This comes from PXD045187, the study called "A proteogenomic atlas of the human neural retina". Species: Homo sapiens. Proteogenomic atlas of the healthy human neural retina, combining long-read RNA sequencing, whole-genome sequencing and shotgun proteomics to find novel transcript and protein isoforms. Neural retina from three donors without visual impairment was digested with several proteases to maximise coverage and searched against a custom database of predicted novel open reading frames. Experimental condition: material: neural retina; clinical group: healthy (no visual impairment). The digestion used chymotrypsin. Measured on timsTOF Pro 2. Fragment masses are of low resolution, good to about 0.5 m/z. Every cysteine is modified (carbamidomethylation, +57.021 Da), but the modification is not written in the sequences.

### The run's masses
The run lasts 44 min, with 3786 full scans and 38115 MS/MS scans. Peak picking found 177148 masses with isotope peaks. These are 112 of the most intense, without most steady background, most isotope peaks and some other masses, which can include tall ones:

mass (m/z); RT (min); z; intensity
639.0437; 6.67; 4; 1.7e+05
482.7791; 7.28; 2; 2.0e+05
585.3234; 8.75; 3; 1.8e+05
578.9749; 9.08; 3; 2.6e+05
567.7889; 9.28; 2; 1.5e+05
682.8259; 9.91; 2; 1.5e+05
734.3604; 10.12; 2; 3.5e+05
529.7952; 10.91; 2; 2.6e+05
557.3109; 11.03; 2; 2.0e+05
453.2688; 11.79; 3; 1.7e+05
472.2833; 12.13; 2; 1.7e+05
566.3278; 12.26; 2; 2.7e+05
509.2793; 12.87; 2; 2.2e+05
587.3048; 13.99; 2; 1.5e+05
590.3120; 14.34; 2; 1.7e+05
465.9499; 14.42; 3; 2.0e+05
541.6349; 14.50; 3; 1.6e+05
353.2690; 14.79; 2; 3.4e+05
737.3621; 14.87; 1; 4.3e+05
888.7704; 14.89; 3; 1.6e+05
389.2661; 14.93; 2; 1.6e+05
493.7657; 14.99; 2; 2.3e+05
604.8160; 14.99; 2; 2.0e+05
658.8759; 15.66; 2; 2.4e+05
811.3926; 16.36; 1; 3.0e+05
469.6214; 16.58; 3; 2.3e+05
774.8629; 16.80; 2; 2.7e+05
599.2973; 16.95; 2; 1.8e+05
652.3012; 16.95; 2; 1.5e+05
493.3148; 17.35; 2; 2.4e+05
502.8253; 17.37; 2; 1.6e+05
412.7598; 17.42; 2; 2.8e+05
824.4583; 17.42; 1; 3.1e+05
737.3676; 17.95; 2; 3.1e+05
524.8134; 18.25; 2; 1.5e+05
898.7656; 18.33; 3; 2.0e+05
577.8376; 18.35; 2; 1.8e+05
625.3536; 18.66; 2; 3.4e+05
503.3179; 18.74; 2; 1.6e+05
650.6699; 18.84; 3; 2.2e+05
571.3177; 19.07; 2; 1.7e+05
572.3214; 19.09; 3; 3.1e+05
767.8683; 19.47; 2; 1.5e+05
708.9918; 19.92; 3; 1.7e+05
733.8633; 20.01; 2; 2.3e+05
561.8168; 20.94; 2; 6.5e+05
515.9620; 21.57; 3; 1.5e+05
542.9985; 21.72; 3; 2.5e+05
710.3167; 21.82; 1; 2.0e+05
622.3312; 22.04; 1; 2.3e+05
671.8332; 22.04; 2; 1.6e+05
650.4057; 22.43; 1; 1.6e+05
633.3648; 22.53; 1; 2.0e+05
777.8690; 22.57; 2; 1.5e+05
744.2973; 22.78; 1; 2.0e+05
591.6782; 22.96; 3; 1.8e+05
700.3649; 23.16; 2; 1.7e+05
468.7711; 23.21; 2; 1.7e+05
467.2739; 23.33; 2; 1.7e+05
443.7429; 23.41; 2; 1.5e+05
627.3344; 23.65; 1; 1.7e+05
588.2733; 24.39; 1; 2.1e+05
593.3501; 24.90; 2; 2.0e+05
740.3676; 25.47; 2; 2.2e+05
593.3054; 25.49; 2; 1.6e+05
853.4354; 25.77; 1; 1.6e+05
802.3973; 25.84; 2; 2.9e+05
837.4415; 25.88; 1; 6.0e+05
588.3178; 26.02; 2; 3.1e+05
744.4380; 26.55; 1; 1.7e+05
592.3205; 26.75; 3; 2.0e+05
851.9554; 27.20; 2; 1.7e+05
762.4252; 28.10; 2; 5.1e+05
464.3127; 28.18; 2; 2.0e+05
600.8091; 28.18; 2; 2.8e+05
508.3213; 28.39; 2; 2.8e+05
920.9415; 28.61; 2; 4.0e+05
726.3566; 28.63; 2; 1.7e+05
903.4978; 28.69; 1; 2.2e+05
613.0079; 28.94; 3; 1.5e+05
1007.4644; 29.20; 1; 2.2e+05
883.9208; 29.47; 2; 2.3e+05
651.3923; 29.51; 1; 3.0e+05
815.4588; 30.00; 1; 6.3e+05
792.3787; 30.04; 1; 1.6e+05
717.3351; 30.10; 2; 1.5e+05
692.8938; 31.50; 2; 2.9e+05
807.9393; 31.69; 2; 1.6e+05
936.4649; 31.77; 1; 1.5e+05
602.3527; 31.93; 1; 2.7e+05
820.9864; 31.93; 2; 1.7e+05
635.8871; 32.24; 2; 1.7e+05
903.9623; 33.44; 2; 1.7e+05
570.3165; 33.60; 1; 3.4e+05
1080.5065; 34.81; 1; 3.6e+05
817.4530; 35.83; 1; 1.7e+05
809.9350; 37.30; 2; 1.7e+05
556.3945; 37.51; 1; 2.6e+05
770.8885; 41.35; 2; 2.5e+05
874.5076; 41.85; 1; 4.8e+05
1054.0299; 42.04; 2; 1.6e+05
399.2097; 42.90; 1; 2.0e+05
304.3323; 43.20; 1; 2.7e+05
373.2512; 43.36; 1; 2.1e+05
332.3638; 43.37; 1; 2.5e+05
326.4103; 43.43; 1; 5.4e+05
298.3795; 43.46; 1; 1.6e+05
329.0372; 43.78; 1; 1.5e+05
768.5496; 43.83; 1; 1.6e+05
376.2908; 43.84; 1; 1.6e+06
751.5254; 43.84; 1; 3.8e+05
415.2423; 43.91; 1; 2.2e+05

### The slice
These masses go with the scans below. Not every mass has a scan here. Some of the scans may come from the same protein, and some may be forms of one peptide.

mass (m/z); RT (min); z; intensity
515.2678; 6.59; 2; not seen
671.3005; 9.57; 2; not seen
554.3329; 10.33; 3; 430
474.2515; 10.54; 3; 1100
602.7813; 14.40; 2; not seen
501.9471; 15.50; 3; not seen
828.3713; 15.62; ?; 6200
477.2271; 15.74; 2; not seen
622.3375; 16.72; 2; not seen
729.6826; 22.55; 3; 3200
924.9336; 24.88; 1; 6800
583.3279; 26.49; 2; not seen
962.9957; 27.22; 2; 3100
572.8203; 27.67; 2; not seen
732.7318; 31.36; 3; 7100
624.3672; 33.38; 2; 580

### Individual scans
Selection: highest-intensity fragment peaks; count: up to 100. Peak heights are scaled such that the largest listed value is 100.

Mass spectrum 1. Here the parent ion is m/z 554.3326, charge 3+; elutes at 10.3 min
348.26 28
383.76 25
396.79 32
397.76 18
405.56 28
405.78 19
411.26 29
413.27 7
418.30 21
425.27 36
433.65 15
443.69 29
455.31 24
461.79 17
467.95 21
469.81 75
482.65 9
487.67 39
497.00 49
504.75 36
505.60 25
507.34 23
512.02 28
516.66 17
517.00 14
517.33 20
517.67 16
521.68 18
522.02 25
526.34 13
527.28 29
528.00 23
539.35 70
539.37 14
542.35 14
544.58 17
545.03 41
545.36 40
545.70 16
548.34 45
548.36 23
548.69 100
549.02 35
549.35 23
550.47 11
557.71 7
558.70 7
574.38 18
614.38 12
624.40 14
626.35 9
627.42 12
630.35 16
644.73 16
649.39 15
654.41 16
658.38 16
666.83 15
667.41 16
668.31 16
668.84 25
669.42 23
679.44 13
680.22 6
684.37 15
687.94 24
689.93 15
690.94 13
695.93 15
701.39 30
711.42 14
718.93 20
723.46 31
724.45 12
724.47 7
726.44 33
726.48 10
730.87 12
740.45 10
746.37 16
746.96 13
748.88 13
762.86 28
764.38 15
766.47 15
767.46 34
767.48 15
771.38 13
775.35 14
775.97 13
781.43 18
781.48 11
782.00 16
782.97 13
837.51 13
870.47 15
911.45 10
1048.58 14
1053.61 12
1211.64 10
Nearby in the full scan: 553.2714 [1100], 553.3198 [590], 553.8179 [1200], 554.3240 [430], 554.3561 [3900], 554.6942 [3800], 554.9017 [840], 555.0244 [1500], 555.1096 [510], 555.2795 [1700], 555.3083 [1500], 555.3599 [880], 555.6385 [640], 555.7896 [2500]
What each peak is: -
Best hit: unassigned

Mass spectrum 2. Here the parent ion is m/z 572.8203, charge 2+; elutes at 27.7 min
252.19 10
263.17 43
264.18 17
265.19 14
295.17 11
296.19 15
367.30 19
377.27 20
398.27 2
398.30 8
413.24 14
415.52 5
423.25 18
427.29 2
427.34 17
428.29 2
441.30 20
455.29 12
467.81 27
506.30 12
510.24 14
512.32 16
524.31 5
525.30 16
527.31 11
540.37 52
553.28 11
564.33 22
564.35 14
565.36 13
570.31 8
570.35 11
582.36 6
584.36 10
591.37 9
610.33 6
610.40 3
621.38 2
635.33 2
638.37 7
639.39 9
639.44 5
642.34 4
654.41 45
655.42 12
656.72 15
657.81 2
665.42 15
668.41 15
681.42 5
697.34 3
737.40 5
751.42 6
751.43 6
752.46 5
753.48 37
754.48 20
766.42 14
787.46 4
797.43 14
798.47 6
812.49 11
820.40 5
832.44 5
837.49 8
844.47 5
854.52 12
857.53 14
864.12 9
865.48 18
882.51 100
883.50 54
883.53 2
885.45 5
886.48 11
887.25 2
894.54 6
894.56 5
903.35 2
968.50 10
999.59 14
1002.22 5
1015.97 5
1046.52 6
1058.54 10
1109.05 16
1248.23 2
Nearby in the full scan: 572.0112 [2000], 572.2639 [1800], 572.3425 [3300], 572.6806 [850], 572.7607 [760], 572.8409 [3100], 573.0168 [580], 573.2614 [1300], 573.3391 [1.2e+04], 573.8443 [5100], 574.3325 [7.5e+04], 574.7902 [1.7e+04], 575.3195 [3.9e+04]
What each peak is:
263.17,y(2)
295.17,b(3)-H2O
296.19,b(3)-NH3
367.30,b(4)-NH3
377.27,b(8)^2
423.25,b(5)-H2O
441.30,b(5)
540.37,b(6)
654.41,b(7)
655.42,b(7) isotope
753.48,b(8)
754.48,b(8) isotope
832.44,y(8)
854.52,a(9)
865.48,b(9)-NH3
882.51,b(9)
883.50,b(9) isotope
885.45,y(9)-H2O
886.48,y(9)-NH3
Best hit: IKAAGVNVEPF (confidence 0.99)

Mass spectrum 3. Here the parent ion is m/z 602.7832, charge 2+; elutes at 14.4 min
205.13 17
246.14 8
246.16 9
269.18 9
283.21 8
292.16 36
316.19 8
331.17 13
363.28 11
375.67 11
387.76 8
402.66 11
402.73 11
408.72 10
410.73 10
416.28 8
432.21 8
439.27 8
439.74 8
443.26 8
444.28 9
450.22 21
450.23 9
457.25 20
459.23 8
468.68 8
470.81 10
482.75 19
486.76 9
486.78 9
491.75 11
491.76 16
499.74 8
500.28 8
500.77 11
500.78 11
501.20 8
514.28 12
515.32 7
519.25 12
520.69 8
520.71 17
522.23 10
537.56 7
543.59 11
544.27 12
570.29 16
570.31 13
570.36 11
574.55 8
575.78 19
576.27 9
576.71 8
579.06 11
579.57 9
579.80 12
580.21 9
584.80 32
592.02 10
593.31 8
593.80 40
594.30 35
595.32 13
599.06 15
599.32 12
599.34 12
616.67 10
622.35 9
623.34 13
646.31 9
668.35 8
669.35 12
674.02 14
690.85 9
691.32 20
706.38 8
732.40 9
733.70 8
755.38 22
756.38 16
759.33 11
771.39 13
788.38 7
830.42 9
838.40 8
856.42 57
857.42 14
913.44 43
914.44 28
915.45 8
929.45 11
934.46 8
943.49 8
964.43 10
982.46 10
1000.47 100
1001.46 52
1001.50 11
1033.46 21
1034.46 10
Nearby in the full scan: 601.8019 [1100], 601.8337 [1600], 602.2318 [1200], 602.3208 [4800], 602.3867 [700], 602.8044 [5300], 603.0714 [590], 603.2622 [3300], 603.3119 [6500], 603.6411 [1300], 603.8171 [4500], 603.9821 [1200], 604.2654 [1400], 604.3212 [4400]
What each peak is:
205.13,y(1)
283.21,b(3)
292.16,y(2)
331.17,y(3)-H2O
432.21,y(4)-H2O
439.27,b(5)-H2O
450.22,y(4)
457.25,b(5)
514.28,b(6)
519.25,y(5)-H2O
576.27,y(6)-H2O
593.31,b(7)-H2O
593.80,precursor-H2O^2
594.30,y(6)
595.32,y(6) isotope
668.35,b(8)
691.32,y(7)
755.38,b(9)
838.40,b(10)-H2O
856.42,b(10)
857.42,b(10) isotope
913.44,b(11)
914.44,b(11) isotope
982.46,b(12)-H2O
1000.47,b(12)
1001.46,b(12) isotope
Best hit: KPGSSGPGSTGSW (confidence 0.99)

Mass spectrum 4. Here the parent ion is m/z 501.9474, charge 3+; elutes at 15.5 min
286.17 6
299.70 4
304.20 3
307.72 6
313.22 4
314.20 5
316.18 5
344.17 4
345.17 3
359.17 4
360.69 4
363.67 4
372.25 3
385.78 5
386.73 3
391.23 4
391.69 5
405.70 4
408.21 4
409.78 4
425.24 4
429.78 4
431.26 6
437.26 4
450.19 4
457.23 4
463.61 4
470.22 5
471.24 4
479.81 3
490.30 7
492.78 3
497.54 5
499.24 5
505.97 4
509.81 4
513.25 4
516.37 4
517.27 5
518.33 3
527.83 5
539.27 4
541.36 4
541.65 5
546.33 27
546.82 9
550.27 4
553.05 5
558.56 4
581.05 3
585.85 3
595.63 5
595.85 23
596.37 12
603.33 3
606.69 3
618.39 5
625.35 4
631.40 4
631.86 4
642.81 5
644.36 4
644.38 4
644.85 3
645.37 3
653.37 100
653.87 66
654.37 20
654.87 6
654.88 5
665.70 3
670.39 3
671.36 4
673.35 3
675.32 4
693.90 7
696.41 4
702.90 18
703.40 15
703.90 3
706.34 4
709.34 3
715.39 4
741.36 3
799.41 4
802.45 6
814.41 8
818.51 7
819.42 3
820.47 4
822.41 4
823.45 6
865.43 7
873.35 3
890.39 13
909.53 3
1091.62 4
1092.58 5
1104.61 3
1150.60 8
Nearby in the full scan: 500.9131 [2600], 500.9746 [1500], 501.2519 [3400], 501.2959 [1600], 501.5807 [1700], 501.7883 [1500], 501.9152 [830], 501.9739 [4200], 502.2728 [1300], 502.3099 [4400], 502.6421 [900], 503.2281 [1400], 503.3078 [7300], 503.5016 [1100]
What each peak is:
314.20,b(3)
546.33,y(10)^2
595.85,y(11)^2
653.37,y(12)^2
702.90,y(13)^2
818.51,y(7)
819.42,y(7) isotope
1091.62,y(10)
Best hit: VVDVGSEPRAPKLH (confidence 0.99)

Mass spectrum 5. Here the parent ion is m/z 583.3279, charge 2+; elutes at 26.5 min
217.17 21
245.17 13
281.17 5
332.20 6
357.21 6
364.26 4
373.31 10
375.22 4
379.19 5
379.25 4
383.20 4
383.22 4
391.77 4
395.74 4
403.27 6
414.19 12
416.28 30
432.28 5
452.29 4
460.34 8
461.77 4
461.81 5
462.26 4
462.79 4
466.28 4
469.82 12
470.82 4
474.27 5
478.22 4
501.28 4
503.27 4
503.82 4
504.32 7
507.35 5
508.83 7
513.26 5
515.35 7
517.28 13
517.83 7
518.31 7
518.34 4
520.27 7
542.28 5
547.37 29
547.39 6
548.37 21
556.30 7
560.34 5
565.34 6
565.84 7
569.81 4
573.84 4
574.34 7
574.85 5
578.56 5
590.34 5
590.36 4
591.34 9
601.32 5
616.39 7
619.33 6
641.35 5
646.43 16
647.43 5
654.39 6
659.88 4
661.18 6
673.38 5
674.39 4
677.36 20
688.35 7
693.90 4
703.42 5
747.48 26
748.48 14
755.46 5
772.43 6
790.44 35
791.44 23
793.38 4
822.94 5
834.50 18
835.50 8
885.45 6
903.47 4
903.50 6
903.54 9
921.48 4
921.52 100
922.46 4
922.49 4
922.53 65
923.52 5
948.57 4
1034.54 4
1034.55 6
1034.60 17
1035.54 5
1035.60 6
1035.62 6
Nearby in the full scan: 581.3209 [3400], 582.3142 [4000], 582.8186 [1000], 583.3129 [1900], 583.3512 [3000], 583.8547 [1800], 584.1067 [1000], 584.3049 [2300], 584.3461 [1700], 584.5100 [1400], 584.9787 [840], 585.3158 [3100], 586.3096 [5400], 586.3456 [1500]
What each peak is:
217.17,a(2)
245.17,b(2) or y(2)
332.20,b(3)
373.31,y(3)
460.34,y(4)
520.27,b(5)
547.37,y(5)
591.34,a(6)
601.32,b(6)-H2O
619.33,b(6)
646.43,y(6)
647.43,y(6) isotope
688.35,b(7)-H2O
747.48,y(7)
748.48,y(7) isotope
793.38,b(8)
834.50,y(8)
835.50,y(8) isotope
903.54,y(9)-H2O or b(9)-H2O
921.52,y(9)
922.46,y(9) isotope
1034.60,y(10) or b(10)
Best hit: MLSSTVSSKIL (confidence 0.99)

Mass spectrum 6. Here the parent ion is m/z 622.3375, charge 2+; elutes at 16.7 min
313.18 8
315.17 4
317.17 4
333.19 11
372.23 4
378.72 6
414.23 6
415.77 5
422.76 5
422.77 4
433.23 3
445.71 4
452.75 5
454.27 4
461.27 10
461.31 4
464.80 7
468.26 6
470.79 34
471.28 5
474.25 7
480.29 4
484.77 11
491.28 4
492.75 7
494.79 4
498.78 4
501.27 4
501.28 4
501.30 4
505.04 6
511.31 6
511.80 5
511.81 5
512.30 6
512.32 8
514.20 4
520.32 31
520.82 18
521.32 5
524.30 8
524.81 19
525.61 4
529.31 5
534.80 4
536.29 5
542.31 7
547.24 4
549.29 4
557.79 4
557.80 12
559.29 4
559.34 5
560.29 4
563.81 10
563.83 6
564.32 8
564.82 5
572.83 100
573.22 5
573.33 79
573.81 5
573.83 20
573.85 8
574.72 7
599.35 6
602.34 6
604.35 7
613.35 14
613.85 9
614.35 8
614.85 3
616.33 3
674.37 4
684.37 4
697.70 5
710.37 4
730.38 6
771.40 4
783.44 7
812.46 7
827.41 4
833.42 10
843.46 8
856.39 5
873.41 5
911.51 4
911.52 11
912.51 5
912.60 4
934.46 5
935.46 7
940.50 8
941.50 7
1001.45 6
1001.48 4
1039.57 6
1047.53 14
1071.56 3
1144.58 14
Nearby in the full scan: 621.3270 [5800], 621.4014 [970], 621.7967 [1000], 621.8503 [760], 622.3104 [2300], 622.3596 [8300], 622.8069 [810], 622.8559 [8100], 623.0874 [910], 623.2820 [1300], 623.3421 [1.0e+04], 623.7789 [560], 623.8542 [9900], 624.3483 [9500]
What each peak is:
315.17,y(2)-H2O
333.19,y(2)
461.27,y(3)
520.32,b(9)^2
524.30,y(8)^2
563.81,y(9)-H2O^2
572.83,y(9)^2
613.35,precursor-H2O^2
783.44,b(7)
833.42,y(6)
911.52,b(8)
912.51,b(8) isotope
934.46,y(7)
1039.57,b(9)
1047.53,y(8)
1144.58,y(9)
Best hit: VPLTDKEKQW (confidence 0.99)

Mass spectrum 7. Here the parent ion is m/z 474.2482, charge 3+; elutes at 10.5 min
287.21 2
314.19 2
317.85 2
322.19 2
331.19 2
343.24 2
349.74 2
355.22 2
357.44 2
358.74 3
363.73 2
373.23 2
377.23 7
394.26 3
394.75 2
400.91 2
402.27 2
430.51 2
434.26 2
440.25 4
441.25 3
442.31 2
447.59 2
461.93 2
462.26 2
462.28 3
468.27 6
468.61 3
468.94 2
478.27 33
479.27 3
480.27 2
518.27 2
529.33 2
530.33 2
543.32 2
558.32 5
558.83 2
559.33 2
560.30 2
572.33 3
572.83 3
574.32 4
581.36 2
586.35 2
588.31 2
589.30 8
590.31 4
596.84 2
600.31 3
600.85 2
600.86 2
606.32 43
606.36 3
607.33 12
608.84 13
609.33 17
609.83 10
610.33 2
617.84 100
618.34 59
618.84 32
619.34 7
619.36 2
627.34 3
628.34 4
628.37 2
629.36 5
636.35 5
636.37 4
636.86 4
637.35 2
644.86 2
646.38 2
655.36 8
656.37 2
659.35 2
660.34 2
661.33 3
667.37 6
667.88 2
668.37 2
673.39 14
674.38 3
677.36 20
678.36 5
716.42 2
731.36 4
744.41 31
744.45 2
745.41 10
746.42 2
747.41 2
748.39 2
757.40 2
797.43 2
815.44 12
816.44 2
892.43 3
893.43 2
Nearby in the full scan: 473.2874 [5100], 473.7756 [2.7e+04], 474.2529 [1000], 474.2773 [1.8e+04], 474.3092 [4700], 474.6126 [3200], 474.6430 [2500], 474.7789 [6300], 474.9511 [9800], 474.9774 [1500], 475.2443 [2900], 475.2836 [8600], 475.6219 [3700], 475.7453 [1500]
What each peak is: -
Best hit: unassigned

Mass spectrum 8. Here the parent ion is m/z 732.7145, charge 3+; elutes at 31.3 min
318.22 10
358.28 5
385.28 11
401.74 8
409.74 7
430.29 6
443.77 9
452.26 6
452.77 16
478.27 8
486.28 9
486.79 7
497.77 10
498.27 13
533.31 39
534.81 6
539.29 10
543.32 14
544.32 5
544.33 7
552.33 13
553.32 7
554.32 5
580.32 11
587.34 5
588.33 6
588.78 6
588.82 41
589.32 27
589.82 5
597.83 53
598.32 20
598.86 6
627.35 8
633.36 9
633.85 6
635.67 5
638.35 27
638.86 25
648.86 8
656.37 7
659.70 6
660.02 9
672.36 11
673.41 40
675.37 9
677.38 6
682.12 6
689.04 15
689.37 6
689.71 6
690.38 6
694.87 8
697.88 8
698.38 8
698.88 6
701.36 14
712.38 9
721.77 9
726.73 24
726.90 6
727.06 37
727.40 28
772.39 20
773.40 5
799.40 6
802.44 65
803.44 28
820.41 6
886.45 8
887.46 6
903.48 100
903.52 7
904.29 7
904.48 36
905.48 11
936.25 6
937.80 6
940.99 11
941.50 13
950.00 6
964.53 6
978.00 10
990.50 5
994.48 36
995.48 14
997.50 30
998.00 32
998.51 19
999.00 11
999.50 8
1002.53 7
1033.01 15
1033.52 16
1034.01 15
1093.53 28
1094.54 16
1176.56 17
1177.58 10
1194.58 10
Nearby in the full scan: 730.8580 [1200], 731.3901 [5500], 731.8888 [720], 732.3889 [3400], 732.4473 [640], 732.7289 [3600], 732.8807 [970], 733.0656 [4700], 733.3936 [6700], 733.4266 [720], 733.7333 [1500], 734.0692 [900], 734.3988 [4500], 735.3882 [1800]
What each peak is:
318.22,b(6)^2
385.28,b(4)
401.74,y(7)^2
430.29,y(4)
452.26,y(8)^2
497.77,b(9)^2
552.33,y(10)^2
588.82,b(11)-H2O^2
597.83,b(11)^2
638.35,b(12)-H2O^2
656.37,y(6)-NH3
673.41,y(6)
689.04,b(13)-H2O^2 or b(19)^3
697.88,b(13)^2
727.06,precursor-H2O^3
802.44,y(7)
803.44,y(7) isotope
886.45,y(8)-NH3
887.46,y(8)-NH3 isotope
903.48,y(8)
994.48,b(9)
995.48,b(9) isotope
998.00,b(18)^2
1002.53,y(9)
1033.52,b(19)^2
1093.53,b(10)
1094.54,b(10) isotope
1176.56,b(11)-H2O
1177.58,b(11)-H2O isotope
1194.58,b(11)
Best hit: SALILHDDEVTVTEDKINAL (confidence 0.99)

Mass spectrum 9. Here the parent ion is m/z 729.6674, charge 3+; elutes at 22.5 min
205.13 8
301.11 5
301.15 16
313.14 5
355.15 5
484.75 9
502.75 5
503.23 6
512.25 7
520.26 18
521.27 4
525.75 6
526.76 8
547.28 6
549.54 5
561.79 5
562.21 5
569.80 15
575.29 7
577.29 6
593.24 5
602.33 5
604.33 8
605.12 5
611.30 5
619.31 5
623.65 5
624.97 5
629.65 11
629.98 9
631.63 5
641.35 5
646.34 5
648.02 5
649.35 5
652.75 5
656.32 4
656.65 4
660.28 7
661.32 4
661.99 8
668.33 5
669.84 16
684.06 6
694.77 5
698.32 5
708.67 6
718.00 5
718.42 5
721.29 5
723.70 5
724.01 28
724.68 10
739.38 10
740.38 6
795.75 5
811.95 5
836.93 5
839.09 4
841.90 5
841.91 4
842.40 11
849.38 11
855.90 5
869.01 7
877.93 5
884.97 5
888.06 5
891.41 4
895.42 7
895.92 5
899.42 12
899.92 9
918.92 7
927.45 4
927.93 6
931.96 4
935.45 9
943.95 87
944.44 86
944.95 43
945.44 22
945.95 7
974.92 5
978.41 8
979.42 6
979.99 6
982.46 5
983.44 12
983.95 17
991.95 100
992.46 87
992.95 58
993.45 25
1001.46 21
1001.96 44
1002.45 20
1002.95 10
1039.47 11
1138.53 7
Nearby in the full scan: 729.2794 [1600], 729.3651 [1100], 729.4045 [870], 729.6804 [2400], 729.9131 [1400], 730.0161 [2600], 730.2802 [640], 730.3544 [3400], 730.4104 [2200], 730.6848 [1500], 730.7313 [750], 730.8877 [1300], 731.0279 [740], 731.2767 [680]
What each peak is:
205.13,y(1)
301.15,b(3)
484.75,b(9)^2
520.26,b(10)^2
569.80,b(11)^2
593.24,y(5)
629.65,y(17)^3
669.84,b(13)^2
721.29,y(6)
724.01,precursor-H2O^3
849.38,y(7)
899.42,b(17)^2
943.95,y(17)^2
978.41,y(8)
979.42,y(8) isotope
983.44,b(19)-NH3^2 or b(19)-H2O^2
991.95,b(19)^2
1001.96,y(18)^2
1039.47,b(10)
1138.53,b(11)
Best hit: ANDPDADRLAVAEKQDSGEW (confidence 0.99)

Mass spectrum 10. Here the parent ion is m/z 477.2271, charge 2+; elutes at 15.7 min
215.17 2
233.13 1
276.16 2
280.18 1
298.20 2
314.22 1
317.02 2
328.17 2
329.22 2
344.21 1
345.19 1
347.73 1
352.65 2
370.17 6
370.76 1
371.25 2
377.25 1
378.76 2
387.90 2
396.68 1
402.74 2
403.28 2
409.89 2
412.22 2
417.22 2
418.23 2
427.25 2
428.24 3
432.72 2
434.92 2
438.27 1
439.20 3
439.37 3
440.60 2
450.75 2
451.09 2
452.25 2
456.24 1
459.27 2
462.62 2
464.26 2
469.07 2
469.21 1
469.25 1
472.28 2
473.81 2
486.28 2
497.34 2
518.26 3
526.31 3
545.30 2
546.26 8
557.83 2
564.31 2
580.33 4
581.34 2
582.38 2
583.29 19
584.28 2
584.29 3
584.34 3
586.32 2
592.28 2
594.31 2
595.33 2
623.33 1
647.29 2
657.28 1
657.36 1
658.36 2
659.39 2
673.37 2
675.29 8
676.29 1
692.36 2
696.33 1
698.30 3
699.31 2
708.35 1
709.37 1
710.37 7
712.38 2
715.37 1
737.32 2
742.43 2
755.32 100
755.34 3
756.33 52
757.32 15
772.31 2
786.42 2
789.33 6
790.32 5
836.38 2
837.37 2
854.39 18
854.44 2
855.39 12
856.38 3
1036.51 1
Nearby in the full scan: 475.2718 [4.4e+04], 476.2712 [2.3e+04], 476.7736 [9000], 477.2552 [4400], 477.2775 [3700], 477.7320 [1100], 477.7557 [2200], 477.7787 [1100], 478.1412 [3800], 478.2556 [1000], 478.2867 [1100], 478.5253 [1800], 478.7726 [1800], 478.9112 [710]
What each peak is:
370.17,y(3)
371.25,b(4)
428.24,b(5)
526.31,y(4)
583.29,y(5)
584.29,b(6)
737.32,y(7)-H2O
755.32,y(7)
772.31,b(8)
854.39,y(8)
Best hit: VVGDGRMGY (confidence 0.99)

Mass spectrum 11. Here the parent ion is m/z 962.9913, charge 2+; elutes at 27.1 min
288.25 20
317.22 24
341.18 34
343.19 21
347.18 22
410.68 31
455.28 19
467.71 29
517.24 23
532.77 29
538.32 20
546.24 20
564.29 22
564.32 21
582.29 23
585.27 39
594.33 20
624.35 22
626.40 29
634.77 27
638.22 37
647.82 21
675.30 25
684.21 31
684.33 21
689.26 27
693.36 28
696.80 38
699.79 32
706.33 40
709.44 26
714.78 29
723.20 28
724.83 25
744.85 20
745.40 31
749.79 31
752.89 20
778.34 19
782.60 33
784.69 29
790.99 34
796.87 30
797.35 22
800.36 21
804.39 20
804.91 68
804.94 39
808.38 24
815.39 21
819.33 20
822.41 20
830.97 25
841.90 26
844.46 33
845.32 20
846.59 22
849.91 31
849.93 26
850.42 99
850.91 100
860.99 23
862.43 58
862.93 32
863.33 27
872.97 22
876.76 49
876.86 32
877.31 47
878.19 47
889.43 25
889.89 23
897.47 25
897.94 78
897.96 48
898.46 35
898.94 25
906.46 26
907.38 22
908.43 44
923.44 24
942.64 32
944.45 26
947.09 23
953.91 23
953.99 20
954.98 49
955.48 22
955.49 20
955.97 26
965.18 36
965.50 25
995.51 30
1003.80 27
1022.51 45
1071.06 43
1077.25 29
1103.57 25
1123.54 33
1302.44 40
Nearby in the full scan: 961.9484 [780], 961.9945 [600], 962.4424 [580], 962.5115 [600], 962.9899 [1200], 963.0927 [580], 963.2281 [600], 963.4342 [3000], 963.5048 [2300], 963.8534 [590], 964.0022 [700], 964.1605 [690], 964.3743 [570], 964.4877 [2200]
Against scan 8, the neutral mass is about 271.15 Da lighter. Moved by the same mass: that scan's b(9) to 723.20 (b(6) here), b(10) to 822.41 (b(7) here), b(11) to 923.44 (b(8) here).
What each peak is:
317.22,y(3)
594.33,b(5)
723.20,b(6)
804.39,b(7)-H2O
822.41,b(7)
849.91,y(15)^2
923.44,b(8)
953.91,precursor-H2O^2
1022.51,b(9)
1103.57,y(10)
1123.54,b(10)
Best hit: ILHDDEVTVTEDKINAL (confidence 0.99)

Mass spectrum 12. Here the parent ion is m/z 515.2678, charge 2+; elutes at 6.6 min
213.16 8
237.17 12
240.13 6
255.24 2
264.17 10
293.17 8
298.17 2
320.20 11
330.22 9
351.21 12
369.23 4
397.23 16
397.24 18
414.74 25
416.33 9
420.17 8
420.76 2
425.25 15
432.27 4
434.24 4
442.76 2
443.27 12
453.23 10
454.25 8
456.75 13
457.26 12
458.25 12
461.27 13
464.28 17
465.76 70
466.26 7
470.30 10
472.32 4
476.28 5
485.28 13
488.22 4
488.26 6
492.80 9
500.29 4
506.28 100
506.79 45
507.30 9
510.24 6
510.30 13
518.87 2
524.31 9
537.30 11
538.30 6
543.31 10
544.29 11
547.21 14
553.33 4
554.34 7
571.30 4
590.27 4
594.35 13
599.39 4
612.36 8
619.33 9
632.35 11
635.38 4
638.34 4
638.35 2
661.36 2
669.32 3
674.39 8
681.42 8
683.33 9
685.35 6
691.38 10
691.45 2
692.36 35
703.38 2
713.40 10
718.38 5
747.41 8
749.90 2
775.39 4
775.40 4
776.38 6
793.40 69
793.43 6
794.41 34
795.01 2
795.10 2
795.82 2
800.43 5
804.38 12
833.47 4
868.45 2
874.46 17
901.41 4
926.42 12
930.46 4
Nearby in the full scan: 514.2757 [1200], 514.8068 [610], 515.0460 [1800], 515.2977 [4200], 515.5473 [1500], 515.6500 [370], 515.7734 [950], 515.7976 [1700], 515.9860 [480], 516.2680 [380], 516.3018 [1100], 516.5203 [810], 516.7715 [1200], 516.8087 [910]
What each peak is:
213.16,y(2)
237.17,b(2)
320.20,b(3)-H2O
351.21,y(4)-H2O
369.23,y(4)
397.23,a(4) or y(8)^2
425.25,b(4)
465.76,y(9)^2
488.26,y(5)-H2O
524.31,b(5)
661.36,b(6)
674.39,y(7)-H2O
692.36,y(7)
718.38,b(7)
775.40,y(8)-H2O
793.40,y(8)
874.46,b(9)
930.46,y(9)
Best hit: VHTSVHGVGH (confidence 0.90)

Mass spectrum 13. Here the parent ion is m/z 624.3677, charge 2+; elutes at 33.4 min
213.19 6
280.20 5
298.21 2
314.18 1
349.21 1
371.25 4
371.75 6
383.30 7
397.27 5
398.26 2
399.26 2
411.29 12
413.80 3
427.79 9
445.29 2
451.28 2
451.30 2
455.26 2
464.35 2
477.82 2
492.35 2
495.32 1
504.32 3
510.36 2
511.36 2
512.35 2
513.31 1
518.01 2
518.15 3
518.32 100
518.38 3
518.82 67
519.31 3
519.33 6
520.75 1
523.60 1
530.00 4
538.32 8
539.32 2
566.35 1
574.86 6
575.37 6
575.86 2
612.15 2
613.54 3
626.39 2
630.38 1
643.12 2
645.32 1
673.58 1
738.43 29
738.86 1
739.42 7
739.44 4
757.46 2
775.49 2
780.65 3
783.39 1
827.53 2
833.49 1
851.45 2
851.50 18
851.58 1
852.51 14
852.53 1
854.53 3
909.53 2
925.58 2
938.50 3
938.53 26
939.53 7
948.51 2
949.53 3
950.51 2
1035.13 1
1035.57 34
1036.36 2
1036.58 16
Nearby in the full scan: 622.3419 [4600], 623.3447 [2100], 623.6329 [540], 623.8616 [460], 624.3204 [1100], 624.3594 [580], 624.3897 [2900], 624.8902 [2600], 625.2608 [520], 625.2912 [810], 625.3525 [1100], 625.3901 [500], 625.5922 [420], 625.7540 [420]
What each peak is:
213.19,b(2)
397.27,b(4)
451.30,y(3)
492.35,b(5)-H2O
510.36,b(5)
518.32,y(9)^2
538.32,y(4)
539.32,y(4) isotope
574.86,y(10)^2
738.43,y(6)
851.50,y(7)
938.53,y(8)
939.53,y(8) isotope
1035.57,y(9)
Best hit: VLPSLISSRIY (confidence 0.99)

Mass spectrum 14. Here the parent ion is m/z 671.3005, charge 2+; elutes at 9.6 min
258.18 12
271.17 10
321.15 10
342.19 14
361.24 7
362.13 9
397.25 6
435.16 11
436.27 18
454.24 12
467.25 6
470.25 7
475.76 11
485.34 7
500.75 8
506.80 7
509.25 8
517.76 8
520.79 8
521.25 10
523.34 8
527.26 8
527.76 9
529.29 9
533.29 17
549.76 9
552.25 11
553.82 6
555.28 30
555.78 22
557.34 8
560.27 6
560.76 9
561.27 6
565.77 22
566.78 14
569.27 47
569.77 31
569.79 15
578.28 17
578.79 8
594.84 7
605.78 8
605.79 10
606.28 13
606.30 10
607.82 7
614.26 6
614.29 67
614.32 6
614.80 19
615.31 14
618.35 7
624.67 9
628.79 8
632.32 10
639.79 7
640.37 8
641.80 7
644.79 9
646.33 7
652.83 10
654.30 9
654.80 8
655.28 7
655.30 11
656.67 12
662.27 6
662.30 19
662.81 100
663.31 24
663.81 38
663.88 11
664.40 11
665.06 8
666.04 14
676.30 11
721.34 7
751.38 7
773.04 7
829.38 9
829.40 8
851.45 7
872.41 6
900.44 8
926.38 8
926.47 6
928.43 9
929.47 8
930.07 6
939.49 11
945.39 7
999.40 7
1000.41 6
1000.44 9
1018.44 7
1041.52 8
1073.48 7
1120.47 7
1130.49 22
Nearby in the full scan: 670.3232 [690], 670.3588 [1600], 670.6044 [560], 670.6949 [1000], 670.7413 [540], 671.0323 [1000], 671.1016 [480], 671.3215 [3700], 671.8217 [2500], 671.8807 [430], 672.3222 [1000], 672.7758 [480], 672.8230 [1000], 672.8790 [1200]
What each peak is:
342.19,y(2)
470.25,y(4)
555.28,b(6)-NH3
557.34,y(5)
565.77,y(11)^2
569.27,b(12)^2
614.29,y(6)
662.30,precursor-H2O^2
872.41,b(9)
926.38,b(10)-NH3
1000.44,b(11)
1073.48,y(10)
1120.47,b(12)-NH3
1130.49,y(11)
Best hit: NPGSSERGSAGHW (confidence 0.90)

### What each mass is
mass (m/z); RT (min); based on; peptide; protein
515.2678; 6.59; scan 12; VHTSVHGVGH; PGM2
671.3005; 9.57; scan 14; NPGSSERGSAGHW; FGA
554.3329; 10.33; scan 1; no label; -
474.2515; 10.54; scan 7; no label; -
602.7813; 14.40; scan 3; KPGSSGPGSTGSW; FGA
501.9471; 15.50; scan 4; VVDVGSEPRAPKLH; SELENBP1
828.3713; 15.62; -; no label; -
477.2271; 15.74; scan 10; VVGDGRMGY; PCMT1
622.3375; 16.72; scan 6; VPLTDKEKQW; PCMT1
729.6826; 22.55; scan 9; ANDPDADRLAVAEKQDSGEW; PGM2
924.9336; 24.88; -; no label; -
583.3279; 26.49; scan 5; MLSSTVSSKIL; PGM2
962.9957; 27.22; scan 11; ILHDDEVTVTEDKINAL; RPLP1
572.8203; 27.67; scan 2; IKAAGVNVEPF; RPLP1
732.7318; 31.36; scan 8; SALILHDDEVTVTEDKINAL; RPLP1
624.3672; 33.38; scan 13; VLPSLISSRIY; SELENBP1

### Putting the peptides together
- Scans 2, 8 and 11: 3 peptides of Large ribosomal subunit protein P1 (RPLP1, P05386). These scans cover residues 12-42 of its 114 residues.
- Scans 3 and 14: 2 peptides of Fibrinogen alpha chain (FGA, P02671). These scans cover residues 322-334 and 361-373 of its 866 residues.
- Scans 4 and 13: 2 peptides of Methanethiol oxidase (SELENBP1, Q13228). These scans cover residues 95-119 of its 472 residues.
- Scans 5, 9 and 12: 3 peptides of Phosphopentomutase (PGM2, Q96G03). These scans cover residues 251-260, 320-339 and 374-384 of its 612 residues.
- Scans 6 and 10: 2 peptides of Protein-L-isoaspartate(D-aspartate) O-methyltransferase (PCMT1, P22061). These scans cover residues 139-147 and 214-223 of its 227 residues.